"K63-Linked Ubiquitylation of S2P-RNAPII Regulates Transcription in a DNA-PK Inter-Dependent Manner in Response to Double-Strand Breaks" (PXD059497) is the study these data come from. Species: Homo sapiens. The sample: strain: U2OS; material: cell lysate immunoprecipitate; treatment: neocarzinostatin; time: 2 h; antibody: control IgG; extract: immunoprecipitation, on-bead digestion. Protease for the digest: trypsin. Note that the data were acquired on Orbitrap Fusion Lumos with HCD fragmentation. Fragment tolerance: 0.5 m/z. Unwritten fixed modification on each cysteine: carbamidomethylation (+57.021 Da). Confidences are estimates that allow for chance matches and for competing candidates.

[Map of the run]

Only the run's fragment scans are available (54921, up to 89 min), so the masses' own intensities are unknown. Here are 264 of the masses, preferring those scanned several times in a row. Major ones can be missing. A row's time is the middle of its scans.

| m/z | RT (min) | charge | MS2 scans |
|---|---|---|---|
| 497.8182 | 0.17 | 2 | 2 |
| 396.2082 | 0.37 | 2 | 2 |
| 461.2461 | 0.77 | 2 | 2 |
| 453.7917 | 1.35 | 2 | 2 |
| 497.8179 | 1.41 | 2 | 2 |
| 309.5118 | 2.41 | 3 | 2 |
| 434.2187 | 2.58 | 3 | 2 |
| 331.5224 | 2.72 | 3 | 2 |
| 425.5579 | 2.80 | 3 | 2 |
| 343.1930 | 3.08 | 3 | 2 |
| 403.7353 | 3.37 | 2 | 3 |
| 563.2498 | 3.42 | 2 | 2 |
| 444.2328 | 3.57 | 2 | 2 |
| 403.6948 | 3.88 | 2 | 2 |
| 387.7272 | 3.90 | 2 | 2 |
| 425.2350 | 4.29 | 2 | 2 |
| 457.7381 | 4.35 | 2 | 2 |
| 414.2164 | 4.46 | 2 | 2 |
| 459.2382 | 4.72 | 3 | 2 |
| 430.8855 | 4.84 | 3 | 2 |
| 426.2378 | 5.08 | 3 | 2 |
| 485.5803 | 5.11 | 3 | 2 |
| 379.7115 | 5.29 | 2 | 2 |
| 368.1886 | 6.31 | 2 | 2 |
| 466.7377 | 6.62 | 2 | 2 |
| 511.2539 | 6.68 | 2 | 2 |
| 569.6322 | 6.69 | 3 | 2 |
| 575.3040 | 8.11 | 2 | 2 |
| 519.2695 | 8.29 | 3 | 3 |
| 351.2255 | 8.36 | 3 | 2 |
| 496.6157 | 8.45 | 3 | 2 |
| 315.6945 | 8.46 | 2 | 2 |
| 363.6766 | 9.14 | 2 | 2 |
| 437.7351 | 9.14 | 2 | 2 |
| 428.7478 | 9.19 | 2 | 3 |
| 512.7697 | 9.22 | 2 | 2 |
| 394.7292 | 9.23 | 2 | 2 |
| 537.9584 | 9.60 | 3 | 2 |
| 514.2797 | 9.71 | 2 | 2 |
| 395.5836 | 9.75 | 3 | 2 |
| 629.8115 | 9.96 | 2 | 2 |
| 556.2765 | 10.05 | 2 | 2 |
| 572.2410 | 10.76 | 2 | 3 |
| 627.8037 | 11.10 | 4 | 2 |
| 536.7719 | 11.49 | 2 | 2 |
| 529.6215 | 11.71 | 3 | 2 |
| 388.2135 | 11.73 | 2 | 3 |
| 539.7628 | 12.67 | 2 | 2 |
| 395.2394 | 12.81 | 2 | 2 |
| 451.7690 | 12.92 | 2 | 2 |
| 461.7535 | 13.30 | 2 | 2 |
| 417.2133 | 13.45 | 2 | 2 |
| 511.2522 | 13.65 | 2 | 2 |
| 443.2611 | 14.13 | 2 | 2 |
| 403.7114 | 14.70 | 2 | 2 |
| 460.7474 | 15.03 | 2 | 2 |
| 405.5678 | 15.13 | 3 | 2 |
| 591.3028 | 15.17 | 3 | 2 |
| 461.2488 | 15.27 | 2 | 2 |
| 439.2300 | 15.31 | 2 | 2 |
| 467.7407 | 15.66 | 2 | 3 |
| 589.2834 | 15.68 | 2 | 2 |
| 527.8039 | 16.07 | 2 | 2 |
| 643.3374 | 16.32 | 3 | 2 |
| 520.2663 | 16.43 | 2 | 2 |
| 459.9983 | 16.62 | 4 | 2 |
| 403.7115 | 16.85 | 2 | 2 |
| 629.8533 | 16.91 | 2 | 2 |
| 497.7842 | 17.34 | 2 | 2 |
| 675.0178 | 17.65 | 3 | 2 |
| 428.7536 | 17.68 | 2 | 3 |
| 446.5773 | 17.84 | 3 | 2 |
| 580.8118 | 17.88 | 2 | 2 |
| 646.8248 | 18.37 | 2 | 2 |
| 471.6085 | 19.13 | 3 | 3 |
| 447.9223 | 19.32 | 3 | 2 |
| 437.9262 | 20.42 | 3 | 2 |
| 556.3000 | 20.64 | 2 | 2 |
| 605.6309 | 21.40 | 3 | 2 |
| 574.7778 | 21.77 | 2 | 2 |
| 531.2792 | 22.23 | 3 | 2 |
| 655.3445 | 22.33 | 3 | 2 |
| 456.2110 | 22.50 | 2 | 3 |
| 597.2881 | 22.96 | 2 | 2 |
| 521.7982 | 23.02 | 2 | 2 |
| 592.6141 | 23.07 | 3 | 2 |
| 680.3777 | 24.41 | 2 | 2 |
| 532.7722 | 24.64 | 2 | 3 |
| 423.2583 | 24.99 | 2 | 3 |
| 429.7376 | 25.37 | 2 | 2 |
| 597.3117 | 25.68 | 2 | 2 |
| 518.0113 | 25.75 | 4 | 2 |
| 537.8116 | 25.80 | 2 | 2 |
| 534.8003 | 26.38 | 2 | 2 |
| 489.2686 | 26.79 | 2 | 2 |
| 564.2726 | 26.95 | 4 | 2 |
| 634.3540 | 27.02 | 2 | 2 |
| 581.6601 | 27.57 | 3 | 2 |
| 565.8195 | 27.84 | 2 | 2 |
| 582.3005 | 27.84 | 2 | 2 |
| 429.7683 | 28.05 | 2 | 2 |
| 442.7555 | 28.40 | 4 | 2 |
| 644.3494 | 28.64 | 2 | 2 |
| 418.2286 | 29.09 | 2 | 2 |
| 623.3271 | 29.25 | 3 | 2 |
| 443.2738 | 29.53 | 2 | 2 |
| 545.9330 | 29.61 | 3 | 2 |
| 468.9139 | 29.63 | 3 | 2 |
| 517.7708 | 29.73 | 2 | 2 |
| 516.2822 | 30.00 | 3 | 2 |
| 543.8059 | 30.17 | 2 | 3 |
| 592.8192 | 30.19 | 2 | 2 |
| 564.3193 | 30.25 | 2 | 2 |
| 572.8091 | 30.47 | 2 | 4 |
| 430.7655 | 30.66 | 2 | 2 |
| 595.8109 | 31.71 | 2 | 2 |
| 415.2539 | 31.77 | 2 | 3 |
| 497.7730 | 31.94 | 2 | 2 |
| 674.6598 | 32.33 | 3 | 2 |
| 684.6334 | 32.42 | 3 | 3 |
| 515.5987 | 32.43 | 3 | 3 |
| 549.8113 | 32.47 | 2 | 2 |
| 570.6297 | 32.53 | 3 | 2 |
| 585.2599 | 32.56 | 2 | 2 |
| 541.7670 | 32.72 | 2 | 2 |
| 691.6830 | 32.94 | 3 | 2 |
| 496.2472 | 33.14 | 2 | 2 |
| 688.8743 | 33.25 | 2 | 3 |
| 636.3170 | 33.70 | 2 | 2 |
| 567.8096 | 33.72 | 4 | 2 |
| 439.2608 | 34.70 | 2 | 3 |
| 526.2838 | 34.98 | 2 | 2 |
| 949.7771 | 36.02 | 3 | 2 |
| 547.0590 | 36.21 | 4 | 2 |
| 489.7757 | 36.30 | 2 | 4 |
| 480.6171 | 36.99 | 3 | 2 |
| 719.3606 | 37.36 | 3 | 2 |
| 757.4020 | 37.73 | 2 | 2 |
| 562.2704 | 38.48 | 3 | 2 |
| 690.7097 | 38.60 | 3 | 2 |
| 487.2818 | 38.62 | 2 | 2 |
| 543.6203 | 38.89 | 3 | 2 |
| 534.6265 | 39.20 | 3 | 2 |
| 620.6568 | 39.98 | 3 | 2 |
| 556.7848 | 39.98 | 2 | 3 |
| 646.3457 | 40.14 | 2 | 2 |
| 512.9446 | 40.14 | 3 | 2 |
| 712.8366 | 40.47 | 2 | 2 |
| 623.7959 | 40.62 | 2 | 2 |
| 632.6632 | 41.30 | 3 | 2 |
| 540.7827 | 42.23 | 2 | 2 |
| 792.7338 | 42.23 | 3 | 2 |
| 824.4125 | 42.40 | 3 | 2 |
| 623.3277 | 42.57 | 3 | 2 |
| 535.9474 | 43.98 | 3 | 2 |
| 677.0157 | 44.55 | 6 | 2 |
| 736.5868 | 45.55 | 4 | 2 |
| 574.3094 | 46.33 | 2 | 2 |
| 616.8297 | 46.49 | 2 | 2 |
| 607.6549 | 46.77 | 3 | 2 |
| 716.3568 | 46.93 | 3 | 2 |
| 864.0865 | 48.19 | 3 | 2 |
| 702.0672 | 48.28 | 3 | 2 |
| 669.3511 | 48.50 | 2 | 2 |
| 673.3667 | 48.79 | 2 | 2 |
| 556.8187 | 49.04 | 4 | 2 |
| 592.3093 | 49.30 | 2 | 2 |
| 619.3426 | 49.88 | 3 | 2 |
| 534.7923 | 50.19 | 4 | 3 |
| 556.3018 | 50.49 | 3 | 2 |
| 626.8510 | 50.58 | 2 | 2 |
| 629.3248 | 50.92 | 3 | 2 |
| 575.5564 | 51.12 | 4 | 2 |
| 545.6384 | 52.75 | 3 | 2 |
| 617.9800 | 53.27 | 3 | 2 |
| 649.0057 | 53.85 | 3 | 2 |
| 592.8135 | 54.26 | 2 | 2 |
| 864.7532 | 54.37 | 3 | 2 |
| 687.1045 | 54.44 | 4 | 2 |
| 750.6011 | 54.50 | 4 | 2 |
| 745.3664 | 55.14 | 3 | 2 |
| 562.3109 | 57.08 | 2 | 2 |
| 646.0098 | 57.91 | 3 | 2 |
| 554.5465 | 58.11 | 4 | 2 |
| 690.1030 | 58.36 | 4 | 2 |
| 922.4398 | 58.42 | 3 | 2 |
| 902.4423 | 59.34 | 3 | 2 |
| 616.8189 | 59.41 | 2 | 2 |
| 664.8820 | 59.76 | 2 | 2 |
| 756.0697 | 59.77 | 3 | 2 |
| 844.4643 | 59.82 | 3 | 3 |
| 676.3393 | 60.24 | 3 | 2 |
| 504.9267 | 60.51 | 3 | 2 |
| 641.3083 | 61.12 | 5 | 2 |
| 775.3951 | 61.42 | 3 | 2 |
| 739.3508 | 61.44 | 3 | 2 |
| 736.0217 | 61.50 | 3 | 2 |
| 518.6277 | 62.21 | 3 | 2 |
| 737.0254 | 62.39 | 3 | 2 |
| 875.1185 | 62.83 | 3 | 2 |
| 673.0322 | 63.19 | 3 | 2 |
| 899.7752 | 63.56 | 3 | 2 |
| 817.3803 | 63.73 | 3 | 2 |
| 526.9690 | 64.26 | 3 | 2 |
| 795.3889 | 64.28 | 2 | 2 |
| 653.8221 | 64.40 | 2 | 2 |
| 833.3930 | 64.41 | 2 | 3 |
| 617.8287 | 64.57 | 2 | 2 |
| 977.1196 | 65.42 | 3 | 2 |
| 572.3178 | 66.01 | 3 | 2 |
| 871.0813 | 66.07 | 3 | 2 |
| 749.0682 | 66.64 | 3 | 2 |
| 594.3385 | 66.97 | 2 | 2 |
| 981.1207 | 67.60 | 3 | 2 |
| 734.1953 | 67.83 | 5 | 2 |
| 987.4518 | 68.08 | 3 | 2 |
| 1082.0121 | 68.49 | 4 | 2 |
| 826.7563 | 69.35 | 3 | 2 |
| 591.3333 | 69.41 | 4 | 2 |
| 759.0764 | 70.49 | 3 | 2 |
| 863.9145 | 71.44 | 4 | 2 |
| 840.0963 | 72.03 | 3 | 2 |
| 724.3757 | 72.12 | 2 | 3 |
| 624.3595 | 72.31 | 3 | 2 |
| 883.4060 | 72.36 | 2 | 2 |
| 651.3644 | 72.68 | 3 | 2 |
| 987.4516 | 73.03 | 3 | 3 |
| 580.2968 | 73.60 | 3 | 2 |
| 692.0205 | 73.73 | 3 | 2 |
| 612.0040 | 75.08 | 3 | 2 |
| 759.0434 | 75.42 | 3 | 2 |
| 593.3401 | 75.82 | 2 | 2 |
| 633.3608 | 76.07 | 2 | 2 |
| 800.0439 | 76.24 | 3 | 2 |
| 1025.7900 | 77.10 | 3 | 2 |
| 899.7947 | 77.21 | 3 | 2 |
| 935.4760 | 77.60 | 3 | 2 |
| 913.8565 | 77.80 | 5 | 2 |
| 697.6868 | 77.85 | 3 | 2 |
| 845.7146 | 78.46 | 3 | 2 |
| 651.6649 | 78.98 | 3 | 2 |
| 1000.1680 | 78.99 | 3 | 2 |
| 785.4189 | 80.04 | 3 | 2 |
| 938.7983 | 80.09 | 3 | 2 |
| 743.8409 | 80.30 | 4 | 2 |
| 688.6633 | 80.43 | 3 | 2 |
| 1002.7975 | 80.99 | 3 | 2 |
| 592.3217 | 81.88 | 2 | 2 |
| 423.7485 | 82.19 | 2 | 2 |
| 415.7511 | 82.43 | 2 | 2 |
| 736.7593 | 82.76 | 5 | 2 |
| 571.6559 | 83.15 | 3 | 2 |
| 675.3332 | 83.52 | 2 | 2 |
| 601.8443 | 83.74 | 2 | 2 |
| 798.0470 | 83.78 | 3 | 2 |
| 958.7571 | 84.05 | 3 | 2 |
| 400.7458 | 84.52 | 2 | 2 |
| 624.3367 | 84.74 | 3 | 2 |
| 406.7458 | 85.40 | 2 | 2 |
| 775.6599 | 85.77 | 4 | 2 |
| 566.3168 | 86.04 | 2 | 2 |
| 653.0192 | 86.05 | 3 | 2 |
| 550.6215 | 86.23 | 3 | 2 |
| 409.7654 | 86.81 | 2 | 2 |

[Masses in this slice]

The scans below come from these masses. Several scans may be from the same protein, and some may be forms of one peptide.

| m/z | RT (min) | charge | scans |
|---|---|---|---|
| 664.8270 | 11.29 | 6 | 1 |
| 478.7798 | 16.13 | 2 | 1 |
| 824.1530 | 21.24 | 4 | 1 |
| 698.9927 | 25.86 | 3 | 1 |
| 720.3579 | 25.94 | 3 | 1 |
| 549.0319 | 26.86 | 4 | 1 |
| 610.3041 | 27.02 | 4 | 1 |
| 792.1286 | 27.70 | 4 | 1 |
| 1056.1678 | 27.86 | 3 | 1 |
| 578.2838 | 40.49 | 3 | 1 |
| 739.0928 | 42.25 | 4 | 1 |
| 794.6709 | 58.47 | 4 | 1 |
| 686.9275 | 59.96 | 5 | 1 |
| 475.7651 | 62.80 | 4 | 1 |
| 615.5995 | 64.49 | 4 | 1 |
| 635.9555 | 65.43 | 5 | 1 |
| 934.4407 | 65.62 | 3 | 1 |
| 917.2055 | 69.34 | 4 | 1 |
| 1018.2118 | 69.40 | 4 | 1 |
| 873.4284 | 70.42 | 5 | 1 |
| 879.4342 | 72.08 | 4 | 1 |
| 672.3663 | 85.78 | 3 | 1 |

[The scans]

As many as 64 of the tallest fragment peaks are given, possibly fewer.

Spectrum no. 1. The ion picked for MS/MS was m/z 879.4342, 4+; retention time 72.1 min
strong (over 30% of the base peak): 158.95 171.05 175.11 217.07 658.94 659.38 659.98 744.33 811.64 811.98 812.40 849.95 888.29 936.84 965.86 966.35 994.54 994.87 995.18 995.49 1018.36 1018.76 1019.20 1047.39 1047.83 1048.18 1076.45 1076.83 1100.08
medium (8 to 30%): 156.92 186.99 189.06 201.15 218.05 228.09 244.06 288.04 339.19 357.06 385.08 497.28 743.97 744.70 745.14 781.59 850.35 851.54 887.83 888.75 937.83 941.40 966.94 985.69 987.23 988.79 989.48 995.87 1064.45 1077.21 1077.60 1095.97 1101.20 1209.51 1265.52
Ion assignments: 175.11: y1; 658.94: y12^2+; 994.54: y18^2+; 744.33: y20^3+; 811.64: y22^3+; 849.95: y23^3+; 936.84: y25^3+; 965.86: y26^3+; 1018.36: y28^3+; 1047.39: y29^3+; 1076.45: y30^3+; 217.07: b2; 288.04: b3; 966.35: b28^3+; 228.09: y2-H2O; 357.06: b4-H2O; 1064.45: b11-H2O; 189.06: a2 or y3^2+; 887.83: y24^3+ or y7; 985.69: b19^2+ or y18-H2O^2+
Matches:
- TDASSASSFLDSDELERTGIDLGTTGRLQLMAR at M+1 (confidence 0.99)
Protein: RNA-binding protein 39 (RBM39, Q14498)

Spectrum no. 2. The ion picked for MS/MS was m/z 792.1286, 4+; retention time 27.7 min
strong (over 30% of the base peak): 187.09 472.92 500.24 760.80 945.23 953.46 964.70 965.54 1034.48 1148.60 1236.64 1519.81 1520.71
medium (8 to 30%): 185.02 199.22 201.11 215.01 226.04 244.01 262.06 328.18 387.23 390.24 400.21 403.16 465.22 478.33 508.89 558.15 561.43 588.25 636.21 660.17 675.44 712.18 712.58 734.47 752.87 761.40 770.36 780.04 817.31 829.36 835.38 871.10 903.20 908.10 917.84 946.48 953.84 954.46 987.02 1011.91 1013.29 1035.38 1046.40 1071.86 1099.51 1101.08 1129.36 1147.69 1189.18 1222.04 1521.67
Ion assignments: 262.06: y2; 390.24: y3; 588.25: y5; 675.44: y6; 561.43: y10^2+; 1236.64: y11; 712.18: y13^2+; 1519.81: y14; 760.80: y14^2+; 953.46: y18^2+; 636.21: y18^3+; 1147.69: b12; 965.54: b20^2+; 226.04: b2-NH3; 215.01: a2; 403.16: b8^2+ or y7^2+; 1034.48: y9 or b11; 1520.71: y14 M+1
Matches:
- NKDSGSDTASAIIPSTTPSVDSDDESVVKDK (confidence 0.90)
Protein: Rab11 family-interacting protein 1 (RAB11FIP1, Q6WKZ4)

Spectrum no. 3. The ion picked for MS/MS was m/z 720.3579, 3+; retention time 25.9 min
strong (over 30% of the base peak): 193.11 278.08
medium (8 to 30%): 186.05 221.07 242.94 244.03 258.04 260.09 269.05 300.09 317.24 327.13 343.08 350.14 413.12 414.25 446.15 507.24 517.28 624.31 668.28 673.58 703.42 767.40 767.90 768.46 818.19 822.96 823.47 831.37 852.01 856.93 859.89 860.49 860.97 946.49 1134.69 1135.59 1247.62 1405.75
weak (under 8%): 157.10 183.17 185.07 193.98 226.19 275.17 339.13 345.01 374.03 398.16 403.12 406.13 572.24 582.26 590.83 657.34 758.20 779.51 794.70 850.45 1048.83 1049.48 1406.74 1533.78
Ion assignments: 317.24: y3; 517.28: y5; 703.42: y7; 946.49: y9; 1134.69: y11; 1247.62: y12; 624.31: y12^2+; 1405.75: y14; 1533.78: y16; 767.40: y16^2+; 859.89: y18^2+; 221.07: b2; 278.08: b3; 406.13: b9^2+; 300.09: y3-NH3; 193.11: a2; 413.12: a4; 260.09: y2 or b3-H2O; 831.37: y8 or y17^2+; 1135.59: y11 M+1; 1406.74: y14 M+1
Matches:
- GYGYGQGAGTLSTDKGESLGIK (confidence 0.99)
Protein: Cysteine and glycine-rich protein 1 (CSRP1, P21291)

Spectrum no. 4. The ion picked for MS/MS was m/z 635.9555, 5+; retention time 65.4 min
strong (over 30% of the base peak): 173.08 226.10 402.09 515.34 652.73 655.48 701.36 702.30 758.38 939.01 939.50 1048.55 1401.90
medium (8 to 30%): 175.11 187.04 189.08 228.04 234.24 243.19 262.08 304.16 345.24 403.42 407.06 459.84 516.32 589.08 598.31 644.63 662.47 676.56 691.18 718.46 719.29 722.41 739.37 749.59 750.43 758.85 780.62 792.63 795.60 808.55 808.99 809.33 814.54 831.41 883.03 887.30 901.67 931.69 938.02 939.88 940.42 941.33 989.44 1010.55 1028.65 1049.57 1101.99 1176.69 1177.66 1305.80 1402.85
Ion assignments: 175.11: y1; 345.24: y3; 402.09: y4; 515.34: y5; 662.47: y6; 1048.55: y10; 1176.69: y11; 1401.90: y13; 701.36: y13^2+; 758.38: y14^2+; 808.55: y15^2+; 939.01: y17^2+; 173.08: b2; 831.41: b15^2+; 516.32: y5 M+1; 1049.57: y10 M+1; 1177.66: y11 M+1; 1402.85: y13 M+1
Matches:
- TASTDLKQLNQVNFTLPKKEGLSFLGGLR (confidence 0.99)
Protein: Rab11 family-interacting protein 1 (RAB11FIP1, Q6WKZ4)

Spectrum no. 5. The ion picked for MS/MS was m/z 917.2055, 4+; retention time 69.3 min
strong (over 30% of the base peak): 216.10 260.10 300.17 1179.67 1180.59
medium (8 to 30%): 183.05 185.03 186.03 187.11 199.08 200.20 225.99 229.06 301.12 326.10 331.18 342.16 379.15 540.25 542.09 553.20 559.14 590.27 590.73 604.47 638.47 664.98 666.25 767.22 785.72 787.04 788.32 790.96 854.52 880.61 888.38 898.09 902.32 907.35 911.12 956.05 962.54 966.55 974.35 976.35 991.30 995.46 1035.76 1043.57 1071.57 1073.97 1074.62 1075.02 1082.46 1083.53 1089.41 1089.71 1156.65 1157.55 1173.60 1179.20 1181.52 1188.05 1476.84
Ion assignments: 260.10: y2; 638.47: y6; 767.22: y7; 880.61: y8; 995.46: y9; 1082.46: y10; 1179.67: y11; 590.27: y11^2+; 216.10: b2; 331.18: b3; 559.14: b5; 1043.57: b9; 1156.65: b10; 911.12: b15^2+; 1073.97: b18^2+; 199.08: b2-NH3; 542.09: y10^2+ or b5-NH3; 1083.53: y10 M+1; 1157.55: b10 M+1; 1180.59: y11 M+1
Matches:
- NTDLDLDKKIPEDYCPLDVQIPSDLEGSAYIK at M+1 (confidence 0.99)
Protein: Mediator of RNA polymerase II transcription subunit 17 (MED17, Q9NVC6)

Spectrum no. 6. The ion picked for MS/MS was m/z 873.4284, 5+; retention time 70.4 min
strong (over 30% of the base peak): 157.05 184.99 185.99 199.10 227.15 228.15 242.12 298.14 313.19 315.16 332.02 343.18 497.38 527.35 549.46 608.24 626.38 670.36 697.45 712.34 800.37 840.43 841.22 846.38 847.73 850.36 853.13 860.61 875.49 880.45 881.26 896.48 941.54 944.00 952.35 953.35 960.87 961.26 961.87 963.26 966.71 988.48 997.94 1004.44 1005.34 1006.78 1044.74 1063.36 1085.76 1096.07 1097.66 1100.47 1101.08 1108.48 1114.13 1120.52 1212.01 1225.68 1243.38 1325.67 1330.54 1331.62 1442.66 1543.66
Ion assignments: 712.34: y6; 1243.38: y11; 1330.54: y12; 184.99: b2; 298.14: b3; 497.38: b5; 626.38: b6; 1097.66: b10; 549.46: b10^2+; 1108.48: b21^2+; 157.05: a2; 1331.62: y12 M+1
Matches:
- ALIKAELDNELMEGKVQSGMGLILQGYESGSEEEGEIHEK at M+2 (confidence 0.75)
- ALIKAELDNELMEGKVQ[+0.9840]SGMGLILQGYESGSEEEGEIHEK at M+1 (confidence 0.05)
Protein: Serine/threonine-protein kinase PRP4 homolog (PRP4K, Q13523), if the peptide is right

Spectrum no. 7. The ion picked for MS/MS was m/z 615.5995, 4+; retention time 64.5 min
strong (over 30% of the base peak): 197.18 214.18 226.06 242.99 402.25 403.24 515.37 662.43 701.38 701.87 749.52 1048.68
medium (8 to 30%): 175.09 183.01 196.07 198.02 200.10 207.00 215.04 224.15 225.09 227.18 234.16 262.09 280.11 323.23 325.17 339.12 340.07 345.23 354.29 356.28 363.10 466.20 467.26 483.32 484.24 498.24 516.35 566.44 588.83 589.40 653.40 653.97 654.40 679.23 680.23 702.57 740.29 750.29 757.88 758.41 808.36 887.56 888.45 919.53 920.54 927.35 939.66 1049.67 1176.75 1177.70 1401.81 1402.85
Relative to scan 4, this peptide measures about 716.37 Da lighter. The peaks in common include that scan's y5, y6, y10, y11, y13, y13^2+, y14^2+ and y15^2+.
Ion assignments: 175.09: y1; 345.23: y3; 402.25: y4; 515.37: y5; 662.43: y6; 749.52: y7; 919.53: y9; 1048.68: y10; 1176.75: y11; 588.83: y11^2+; 1401.81: y13; 701.38: y13^2+; 758.41: y14^2+; 808.36: y15^2+; 740.29: y20^3+; 356.28: b3; 224.15: b2-H2O; 225.09: b2-NH3; 466.20: b4-H2O; 214.18: a2; 403.24: y4 M+1; 516.35: y5 M+1; 920.54: y9 M+1; 1049.67: y10 M+1; 1177.70: y11 M+1
Matches:
- QLNQVNFTLPKKEGLSFLGGLR (confidence 0.99)
Protein: Rab11 family-interacting protein 1 (RAB11FIP1, Q6WKZ4)

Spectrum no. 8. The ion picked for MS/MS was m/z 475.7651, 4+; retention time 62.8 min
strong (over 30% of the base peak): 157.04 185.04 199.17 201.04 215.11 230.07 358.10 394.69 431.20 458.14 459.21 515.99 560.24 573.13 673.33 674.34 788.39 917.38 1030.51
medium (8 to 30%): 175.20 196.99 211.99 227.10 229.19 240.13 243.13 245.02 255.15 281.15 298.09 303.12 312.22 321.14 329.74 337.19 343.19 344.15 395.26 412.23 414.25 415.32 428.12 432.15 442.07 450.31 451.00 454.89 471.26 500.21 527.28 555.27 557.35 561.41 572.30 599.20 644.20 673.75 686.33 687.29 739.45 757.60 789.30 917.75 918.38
Ion assignments: 175.20: y1; 303.12: y2; 431.20: y3; 560.24: y4; 673.33: y5; 337.19: y5^2+; 788.39: y6; 394.69: y6^2+; 917.38: y7; 1030.51: y8; 515.99: y8^2+; 572.30: y9^2+; 230.07: b2; 343.19: b3; 458.14: b4; 573.13: b5; 686.33: b6; 157.04: y1-H2O; 555.27: b5-H2O; 344.15: y8^3+ or b6^2+; 471.26: precursor-H2O^4+; 561.41: y4 M+1; 789.30: y6 M+1
Matches:
- TKLDDLALLEDLEKQR (confidence 0.99)
Protein: Serine/threonine-protein kinase PRP4 homolog (PRP4K, Q13523)

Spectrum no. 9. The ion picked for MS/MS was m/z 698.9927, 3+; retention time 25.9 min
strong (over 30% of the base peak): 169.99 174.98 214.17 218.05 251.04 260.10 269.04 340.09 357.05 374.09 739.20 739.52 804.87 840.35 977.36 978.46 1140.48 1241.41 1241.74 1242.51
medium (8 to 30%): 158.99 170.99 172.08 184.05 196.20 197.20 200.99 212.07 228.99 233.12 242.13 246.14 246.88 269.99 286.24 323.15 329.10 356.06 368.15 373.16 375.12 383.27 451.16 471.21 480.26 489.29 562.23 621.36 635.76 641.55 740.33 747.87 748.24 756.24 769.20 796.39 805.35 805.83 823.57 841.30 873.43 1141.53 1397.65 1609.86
Ion assignments: 174.98: y1; 739.52: y6; 840.35: y7; 977.36: y8; 489.29: y8^2+; 1140.48: y9; 1241.74: y10; 621.36: y10^2+; 1397.65: y12; 756.24: y13^2+; 804.87: y14^2+; 246.14: b2; 374.09: b3; 228.99: b2-NH3; 356.06: b3-H2O; 357.05: b3-NH3; 218.05: a2; 375.12: b3 M+1; 740.33: y6 M+1; 841.30: y7 M+1; 978.46: y8 M+1; 1141.53: y9 M+1
Matches:
- NMQLPNGVTYHTGTYQDR (confidence 0.99)
Protein: Mediator of RNA polymerase II transcription subunit 30 (MED30, Q96HR3)

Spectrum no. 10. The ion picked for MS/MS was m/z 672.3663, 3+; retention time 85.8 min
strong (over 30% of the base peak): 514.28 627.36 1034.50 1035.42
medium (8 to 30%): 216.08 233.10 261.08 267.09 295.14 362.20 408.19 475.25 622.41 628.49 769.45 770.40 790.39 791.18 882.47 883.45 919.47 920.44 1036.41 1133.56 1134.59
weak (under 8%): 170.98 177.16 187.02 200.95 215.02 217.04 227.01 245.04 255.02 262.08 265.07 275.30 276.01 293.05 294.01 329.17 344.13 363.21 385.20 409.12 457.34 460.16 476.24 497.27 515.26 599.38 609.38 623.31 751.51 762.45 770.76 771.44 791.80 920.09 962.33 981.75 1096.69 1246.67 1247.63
Ion assignments: 275.30: y2; 362.20: y3; 475.25: y4; 622.41: y5; 769.45: y6; 882.47: y7; 981.75: y8; 1096.69: y9; 385.20: b3; 514.28: b4; 627.36: b5; 790.39: b6; 919.47: b7; 1034.50: b8; 1133.56: b9; 1246.67: b10; 457.34: y4-H2O; 497.27: b4-NH3; 609.38: b5-H2O; 599.38: a5; 363.21: y3 M+1; 476.24: y4 M+1; 515.26: b4 M+1; 623.31: y5 M+1; 628.49: b5 M+1; 770.40: y6 M+1; 883.45: y7 M+1; 1035.42: b8 M+1; 1134.59: b9 M+1; 1247.63: b10 M+1
Matches:
- DRLEIYEDVLFFLSKK (confidence 0.99)
Protein: Pre-mRNA-processing factor 40 homolog A (PRPF40A, O75400)

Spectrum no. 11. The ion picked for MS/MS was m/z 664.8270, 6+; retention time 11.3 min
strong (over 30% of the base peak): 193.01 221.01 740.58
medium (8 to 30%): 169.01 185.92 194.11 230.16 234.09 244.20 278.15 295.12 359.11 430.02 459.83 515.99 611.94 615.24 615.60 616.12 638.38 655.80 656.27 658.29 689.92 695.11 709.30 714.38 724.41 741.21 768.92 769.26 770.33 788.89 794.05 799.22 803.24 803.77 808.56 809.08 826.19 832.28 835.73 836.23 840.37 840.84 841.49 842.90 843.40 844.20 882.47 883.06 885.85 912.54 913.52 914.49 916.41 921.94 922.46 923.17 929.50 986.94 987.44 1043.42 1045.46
Ion assignments: 234.09: y2; 832.28: y8; 929.50: y9; 221.01: b2; 278.15: b3; 193.01: a2; 921.94: b19^2+ or y17^2+
Matches:
- GYGYGQGAGTLSTDKGESLGIKHEEAPGHRPTTNPNASK at M+1 (confidence 0.90)
Protein: Cysteine and glycine-rich protein 1 (CSRP1, P21291)

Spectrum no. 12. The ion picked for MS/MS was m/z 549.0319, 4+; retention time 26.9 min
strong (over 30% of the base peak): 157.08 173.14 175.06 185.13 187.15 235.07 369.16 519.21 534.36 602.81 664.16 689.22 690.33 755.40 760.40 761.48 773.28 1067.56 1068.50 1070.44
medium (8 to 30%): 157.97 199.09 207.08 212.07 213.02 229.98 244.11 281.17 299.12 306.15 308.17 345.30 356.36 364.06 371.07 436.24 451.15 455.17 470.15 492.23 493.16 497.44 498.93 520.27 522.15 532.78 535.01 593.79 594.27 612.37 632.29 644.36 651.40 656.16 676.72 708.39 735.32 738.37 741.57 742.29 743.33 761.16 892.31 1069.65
Ion assignments: 175.06: y1; 497.44: y4; 644.36: y5; 741.57: y6; 1067.56: y10; 534.36: y10^2+; 602.81: y11^2+; 651.40: y12^2+; 522.15: y14^3+; 689.22: y19^3+; 229.98: b2; 892.31: b8; 157.08: y1-H2O; 212.07: b2-H2O; 213.02: b2-NH3; 743.33: b7-H2O; 612.37: b11^2+ or b6-H2O; 1068.50: y10 M+1
Matches:
- QTLSSIMMPHPASAPFGHKR (confidence 0.99)
Protein: Mediator of RNA polymerase II transcription subunit 17 (MED17, Q9NVC6)

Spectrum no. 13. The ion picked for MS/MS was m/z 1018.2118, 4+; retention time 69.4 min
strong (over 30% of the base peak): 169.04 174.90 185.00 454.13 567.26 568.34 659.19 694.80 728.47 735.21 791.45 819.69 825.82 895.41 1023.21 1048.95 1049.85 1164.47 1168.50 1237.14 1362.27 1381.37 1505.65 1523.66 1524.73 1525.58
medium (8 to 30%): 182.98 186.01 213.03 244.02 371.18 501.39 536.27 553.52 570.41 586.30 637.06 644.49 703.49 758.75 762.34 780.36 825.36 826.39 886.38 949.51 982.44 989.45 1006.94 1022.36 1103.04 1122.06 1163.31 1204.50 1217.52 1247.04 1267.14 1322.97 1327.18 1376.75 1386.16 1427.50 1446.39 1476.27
Ion assignments: 174.90: y1; 791.45: y7; 1164.47: y10; 1523.66: y13; 735.21: y19^3+; 213.03: b2; 1022.36: b8; 982.44: b17^2+; 1217.52: b21^2+; 185.00: a2; 762.34: b6-NH3 or y13^2+; 1524.73: y13 M+1
Matches:
- LVYDKCNENCGGMDPIPVEQLIPYVEEDGSKNDDR at M+1 (confidence 0.85)
Protein: Mediator of RNA polymerase II transcription subunit 30 (MED30, Q96HR3)

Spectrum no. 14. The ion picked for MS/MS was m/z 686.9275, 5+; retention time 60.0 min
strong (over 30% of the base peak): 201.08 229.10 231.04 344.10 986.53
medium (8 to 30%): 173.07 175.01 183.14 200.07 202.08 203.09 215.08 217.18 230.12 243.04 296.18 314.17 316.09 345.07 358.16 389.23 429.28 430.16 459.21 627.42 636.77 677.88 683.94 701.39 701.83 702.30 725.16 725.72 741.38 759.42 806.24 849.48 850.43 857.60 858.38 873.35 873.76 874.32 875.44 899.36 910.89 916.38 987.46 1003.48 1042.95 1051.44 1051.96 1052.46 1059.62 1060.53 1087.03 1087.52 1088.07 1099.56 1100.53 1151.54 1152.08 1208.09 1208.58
Ion assignments: 175.01: y1; 217.18: y3^2+; 627.42: y5; 314.17: y5^2+; 741.38: y6; 899.36: y8; 986.53: y9; 1099.56: y10; 857.60: y15^2+; 1003.48: y17^2+; 1051.44: y18^2+; 1087.52: y19^2+; 1151.54: y20^2+; 1208.58: y21^2+; 229.10: b2; 344.10: b3; 201.08: a2; 316.09: a3; 987.46: y9 M+1; 1100.53: y10 M+1
Matches:
- [+42.0106]-ADDIDIEAMLEAPYKKDENKLSSANGHEER (confidence 0.99)
Protein: RNA-binding protein 39 (RBM39, Q14498)

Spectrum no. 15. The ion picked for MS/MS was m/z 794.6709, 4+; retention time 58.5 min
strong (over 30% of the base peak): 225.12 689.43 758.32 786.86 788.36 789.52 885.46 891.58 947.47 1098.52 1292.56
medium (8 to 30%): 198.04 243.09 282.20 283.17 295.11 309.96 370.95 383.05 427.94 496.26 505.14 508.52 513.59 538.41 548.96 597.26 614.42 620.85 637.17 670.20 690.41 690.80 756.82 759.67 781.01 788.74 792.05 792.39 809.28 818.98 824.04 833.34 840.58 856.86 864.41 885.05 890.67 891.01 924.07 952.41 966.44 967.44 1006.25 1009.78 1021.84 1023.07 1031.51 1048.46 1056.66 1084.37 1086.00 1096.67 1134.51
Ion assignments: 309.96: y6^2+; 689.43: y7; 788.36: y8; 758.32: b6; 792.05: b13^2+; 856.86: b14^2+; 885.05: b15^2+; 966.44: b16^2+ or b8-NH3; 690.41: y7 M+1
Matches:
- ESRWAKPKELEDLEGYQNTIVAGSLITK (confidence 0.90)
Protein: Pre-mRNA-processing factor 40 homolog A (PRPF40A, O75400)

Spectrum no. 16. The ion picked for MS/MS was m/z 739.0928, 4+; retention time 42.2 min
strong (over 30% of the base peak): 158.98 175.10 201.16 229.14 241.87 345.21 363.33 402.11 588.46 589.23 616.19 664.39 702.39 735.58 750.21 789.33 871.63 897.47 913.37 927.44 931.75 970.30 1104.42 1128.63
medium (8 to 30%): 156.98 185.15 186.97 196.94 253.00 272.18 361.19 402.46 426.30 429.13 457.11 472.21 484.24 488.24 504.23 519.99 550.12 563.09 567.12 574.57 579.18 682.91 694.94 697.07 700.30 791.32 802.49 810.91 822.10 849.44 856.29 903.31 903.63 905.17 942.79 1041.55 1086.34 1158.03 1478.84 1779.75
Ion assignments: 175.10: y1; 402.11: y3; 588.46: y4; 702.39: y5; 789.33: y6; 903.31: y7; 1104.42: y9; 849.44: y22^3+; 567.12: b4; 856.29: b7; 429.13: b7^2+; 927.44: b8; 1478.84: b13; 574.57: b15^3+; 156.98: y1-H2O; 1086.34: y9-H2O; 550.12: b4-NH3; 158.98: immonium W
Matches:
- YKDCSMAALTSHLQNQSNNSNWNLR at M+1 (confidence 0.98)
Protein: Methyl-CpG-binding domain protein 4 (MBD4, O95243)

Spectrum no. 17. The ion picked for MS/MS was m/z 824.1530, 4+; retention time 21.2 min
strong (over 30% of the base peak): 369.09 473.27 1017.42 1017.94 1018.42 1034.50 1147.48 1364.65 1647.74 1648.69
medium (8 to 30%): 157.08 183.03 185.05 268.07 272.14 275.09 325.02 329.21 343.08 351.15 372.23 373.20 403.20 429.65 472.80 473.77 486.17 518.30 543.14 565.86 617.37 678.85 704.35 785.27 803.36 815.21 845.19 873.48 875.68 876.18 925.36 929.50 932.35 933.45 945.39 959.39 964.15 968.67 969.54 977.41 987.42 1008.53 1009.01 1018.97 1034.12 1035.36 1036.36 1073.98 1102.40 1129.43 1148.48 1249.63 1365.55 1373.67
Against scan 2, this peptide measures about 128.10 Da heavier. Recurring here: that scan's b12. Shifted by that mass, divided by the ion's charge: scan 2's y3 to 518.30 (y4 here), y6 to 803.36 (y7 here), y11 to 1364.65 (y12 here), y14 to 1647.74 (y15 here), y18^2+ to 1017.42 (y19^2+ here).
Ion assignments: 275.09: y2; 518.30: y4; 617.37: y5; 803.36: y7; 932.35: y8; 1249.63: y11; 1364.65: y12; 1647.74: y15; 925.36: y17^2+; 1017.42: y19^2+; 678.85: y19^3+; 1073.98: y20^2+; 704.35: b7; 403.20: b8^2+; 876.18: b9; 1034.50: b11; 1147.48: b12; 372.23: y3-H2O; 1008.53: y19-H2O^2+; 945.39: b10-H2O; 1129.43: b12-H2O; 1035.36: b11 M+1; 1148.48: b12 M+1; 1365.55: y12 M+1; 1648.69: y15 M+1
Matches:
- NKDSGSDTASAIIPSTTPSVDSDDESVVKDKK (confidence 0.99)
Protein: Rab11 family-interacting protein 1 (RAB11FIP1, Q6WKZ4)

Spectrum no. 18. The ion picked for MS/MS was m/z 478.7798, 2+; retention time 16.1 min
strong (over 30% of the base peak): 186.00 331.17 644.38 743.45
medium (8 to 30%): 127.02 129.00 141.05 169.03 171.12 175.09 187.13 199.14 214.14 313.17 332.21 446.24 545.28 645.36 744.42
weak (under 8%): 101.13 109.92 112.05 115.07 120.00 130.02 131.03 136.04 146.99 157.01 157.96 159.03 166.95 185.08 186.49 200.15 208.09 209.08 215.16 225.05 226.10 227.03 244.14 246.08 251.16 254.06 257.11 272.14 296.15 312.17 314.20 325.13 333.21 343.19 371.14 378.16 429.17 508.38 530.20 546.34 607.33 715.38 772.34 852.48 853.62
Ion assignments: 175.09: y1; 331.17: y3; 446.24: y4; 545.28: y5; 644.38: y6; 743.45: y7; 214.14: b2; 313.17: b3; 257.11: y2-NH3; 429.17: y4-NH3; 296.15: b3-NH3; 186.00: a2; 546.34: y5 M+1; 645.36: y6 M+1; 744.42: y7 M+1
Matches:
- NVVVVDGVR (confidence 0.99)
Protein: Trifunctional enzyme subunit beta, mitochondrial (HADHB, P55084)

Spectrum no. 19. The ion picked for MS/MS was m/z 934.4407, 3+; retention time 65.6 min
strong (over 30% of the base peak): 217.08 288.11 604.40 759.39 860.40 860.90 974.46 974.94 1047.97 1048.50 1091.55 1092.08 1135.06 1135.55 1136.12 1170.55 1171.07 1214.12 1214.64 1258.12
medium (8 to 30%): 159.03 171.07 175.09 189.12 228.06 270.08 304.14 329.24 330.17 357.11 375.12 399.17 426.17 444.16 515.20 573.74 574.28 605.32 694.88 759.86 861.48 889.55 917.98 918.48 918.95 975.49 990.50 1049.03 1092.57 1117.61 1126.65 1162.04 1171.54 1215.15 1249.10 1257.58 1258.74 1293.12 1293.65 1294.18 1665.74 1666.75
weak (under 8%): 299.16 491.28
Ion assignments: 175.09: y1; 491.28: y5; 604.40: y6; 889.55: y9; 990.50: y10; 573.74: y11^2+; 694.88: y13^2+; 759.39: y14^2+; 860.90: y16^2+; 917.98: y17^2+; 974.94: y18^2+; 1048.50: y19^2+; 1091.55: y20^2+; 1135.55: y21^2+; 1171.07: y22^2+; 1214.12: y23^2+; 1293.12: y25^2+; 217.08: b2; 288.11: b3; 375.12: b4; 270.08: b3-H2O; 357.11: b4-H2O; 444.16: b5-H2O; 515.20: b6-H2O; 189.12: a2; 1257.58: y24^2+ or y12-H2O; 605.32: y6 M+1
Matches:
- TDASSASSFLDSDELERTGIDLGTTGR (confidence 0.99)
Protein: RNA-binding protein 39 (RBM39, Q14498)

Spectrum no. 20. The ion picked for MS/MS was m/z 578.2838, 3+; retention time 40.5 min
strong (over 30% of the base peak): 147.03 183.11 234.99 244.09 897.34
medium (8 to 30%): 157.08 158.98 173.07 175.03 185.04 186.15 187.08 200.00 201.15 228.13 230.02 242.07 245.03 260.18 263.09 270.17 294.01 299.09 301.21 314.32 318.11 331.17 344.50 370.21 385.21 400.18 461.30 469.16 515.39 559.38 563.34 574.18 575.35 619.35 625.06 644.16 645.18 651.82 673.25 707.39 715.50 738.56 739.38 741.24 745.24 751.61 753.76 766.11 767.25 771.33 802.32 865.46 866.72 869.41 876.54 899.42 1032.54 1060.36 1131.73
Ion assignments: 147.03: y1; 244.09: y2; 574.18: y5; 673.25: y6; 234.99: b2; 619.35: b5; 897.34: b7; 1060.36: b8; 745.24: b12^2+; 469.16: y4-H2O; 575.35: y5 M+1
Matches:
- AYLRDFMYVSQDPK (confidence 0.90)
Protein: Trifunctional enzyme subunit beta, mitochondrial (HADHB, P55084)

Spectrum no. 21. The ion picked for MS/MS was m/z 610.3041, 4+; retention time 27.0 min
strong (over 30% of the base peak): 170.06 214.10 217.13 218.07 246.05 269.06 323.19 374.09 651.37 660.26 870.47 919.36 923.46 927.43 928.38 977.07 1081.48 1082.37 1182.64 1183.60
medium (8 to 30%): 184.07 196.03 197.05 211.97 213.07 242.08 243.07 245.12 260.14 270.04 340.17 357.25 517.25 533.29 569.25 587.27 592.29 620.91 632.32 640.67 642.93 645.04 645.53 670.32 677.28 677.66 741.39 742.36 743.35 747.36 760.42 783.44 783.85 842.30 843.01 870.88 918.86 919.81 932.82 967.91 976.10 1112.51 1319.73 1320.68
Ion assignments: 517.25: y4; 632.32: y5; 760.42: y6; 923.46: y7; 1081.48: y9; 1182.64: y10; 592.29: y10^2+; 1319.73: y11; 660.26: y11^2+; 842.30: y14^2+; 870.47: y15^2+; 927.43: y16^2+; 976.10: y17^2+; 246.05: b2; 374.09: b3; 783.44: y13-H2O^2+; 218.07: a2; 651.37: y17^3+ or y11-H2O^2+; 1183.60: y10 M+1
Matches:
- NMQLPNGVTYHTGTYQDRLTK at M+1 (confidence 0.99)
Protein: Mediator of RNA polymerase II transcription subunit 30 (MED30, Q96HR3)

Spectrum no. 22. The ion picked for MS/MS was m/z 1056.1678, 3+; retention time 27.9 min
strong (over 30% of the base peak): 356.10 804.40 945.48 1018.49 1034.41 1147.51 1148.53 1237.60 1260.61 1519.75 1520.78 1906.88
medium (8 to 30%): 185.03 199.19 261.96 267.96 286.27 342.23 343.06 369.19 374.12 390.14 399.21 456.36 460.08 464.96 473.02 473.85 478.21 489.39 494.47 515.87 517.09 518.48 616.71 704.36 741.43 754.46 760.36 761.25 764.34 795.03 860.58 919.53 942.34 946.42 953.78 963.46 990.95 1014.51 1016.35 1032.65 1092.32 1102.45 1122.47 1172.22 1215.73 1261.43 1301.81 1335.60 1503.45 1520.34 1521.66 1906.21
Ion assignments: 390.14: y3; 489.39: y4; 804.40: y7; 919.53: y8; 1335.60: y12; 1519.75: y14; 760.36: y14^2+; 953.78: y18^2+; 1102.45: y21^2+; 704.36: b7; 963.46: b10; 1147.51: b12; 1260.61: b13; 764.34: b16-H2O^2+ or y22^3+; 1034.41: b11 or y9; 1148.53: b12 M+1; 1261.43: b13 M+1
Matches:
- NKDSGSDTASAIIPSTTPSVDSDDESVVKDK at M+1 (confidence 0.90)
Protein: Rab11 family-interacting protein 1 (RAB11FIP1, Q6WKZ4)

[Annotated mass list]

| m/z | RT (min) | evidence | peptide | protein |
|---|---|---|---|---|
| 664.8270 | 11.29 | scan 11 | GYGYGQGAGTLSTDKGESLGIKHEEAPGHRPTTNPNASK at M+1 | CSRP1 |
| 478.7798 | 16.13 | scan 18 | NVVVVDGVR | HADHB |
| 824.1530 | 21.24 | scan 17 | NKDSGSDTASAIIPSTTPSVDSDDESVVKDKK | RAB11FIP1 |
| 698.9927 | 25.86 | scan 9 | NMQLPNGVTYHTGTYQDR | MED30 |
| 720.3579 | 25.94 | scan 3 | GYGYGQGAGTLSTDKGESLGIK | CSRP1 |
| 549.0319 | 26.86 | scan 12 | QTLSSIMMPHPASAPFGHKR | MED17 |
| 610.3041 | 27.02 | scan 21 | NMQLPNGVTYHTGTYQDRLTK at M+1 | MED30 |
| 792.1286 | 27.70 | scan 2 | NKDSGSDTASAIIPSTTPSVDSDDESVVKDK | RAB11FIP1 |
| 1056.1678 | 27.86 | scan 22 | NKDSGSDTASAIIPSTTPSVDSDDESVVKDK at M+1 | RAB11FIP1 |
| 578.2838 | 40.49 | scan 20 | AYLRDFMYVSQDPK | HADHB |
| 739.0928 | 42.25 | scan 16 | YKDCSMAALTSHLQNQSNNSNWNLR at M+1 | MBD4 |
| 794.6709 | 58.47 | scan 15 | ESRWAKPKELEDLEGYQNTIVAGSLITK | PRPF40A |
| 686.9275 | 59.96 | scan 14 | [+42.0106]-ADDIDIEAMLEAPYKKDENKLSSANGHEER | RBM39 |
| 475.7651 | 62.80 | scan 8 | TKLDDLALLEDLEKQR | PRP4K |
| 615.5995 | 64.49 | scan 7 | QLNQVNFTLPKKEGLSFLGGLR | RAB11FIP1 |
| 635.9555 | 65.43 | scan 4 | TASTDLKQLNQVNFTLPKKEGLSFLGGLR | RAB11FIP1 |
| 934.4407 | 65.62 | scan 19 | TDASSASSFLDSDELERTGIDLGTTGR | RBM39 |
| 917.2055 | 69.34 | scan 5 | NTDLDLDKKIPEDYCPLDVQIPSDLEGSAYIK at M+1 | MED17 |
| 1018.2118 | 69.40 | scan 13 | LVYDKCNENCGGMDPIPVEQLIPYVEEDGSKNDDR at M+1 | MED30 |
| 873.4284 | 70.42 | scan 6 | ALIKAELDNELMEGKVQSGMGLILQGYESGSEEEGEIHEK at M+2 (uncertain) | PRP4K, if the peptide is right |
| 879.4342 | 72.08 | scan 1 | TDASSASSFLDSDELERTGIDLGTTGRLQLMAR at M+1 | RBM39 |
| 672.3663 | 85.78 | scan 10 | DRLEIYEDVLFFLSKK | PRPF40A |

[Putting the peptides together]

- Scans 1, 14 and 19: 3 peptides of RNA-binding protein 39 (RBM39, Q14498). These scans cover residues 2-31 and 330-362 of its 530 residues.
- Scans 2, 4, 7, 17 and 22: 4 peptides of Rab11 family-interacting protein 1 (RAB11FIP1, Q6WKZ4). These scans cover residues 181-212 and 278-306 of its 1283 residues.
- Scans 3 and 11: 2 peptides of Cysteine and glycine-rich protein 1 (CSRP1, P21291). These scans cover residues 70-108 of its 193 residues.
- Scans 5 and 12: 2 peptides of Mediator of RNA polymerase II transcription subunit 17 (MED17, Q9NVC6). These scans cover residues 227-258 and 385-404 of its 651 residues.
- Scans 9, 13 and 21: 3 peptides of Mediator of RNA polymerase II transcription subunit 30 (MED30, Q96HR3). These scans cover residues 57-77 and 94-128 of its 178 residues.
- Scans 10 and 15: 2 peptides of Pre-mRNA-processing factor 40 homolog A (PRPF40A, O75400). These scans cover residues 206-233 and 503-518 of its 957 residues.
- Scans 18 and 20: 2 peptides of Trifunctional enzyme subunit beta, mitochondrial (HADHB, P55084). These scans cover residues 53-61 and 335-348 of its 474 residues.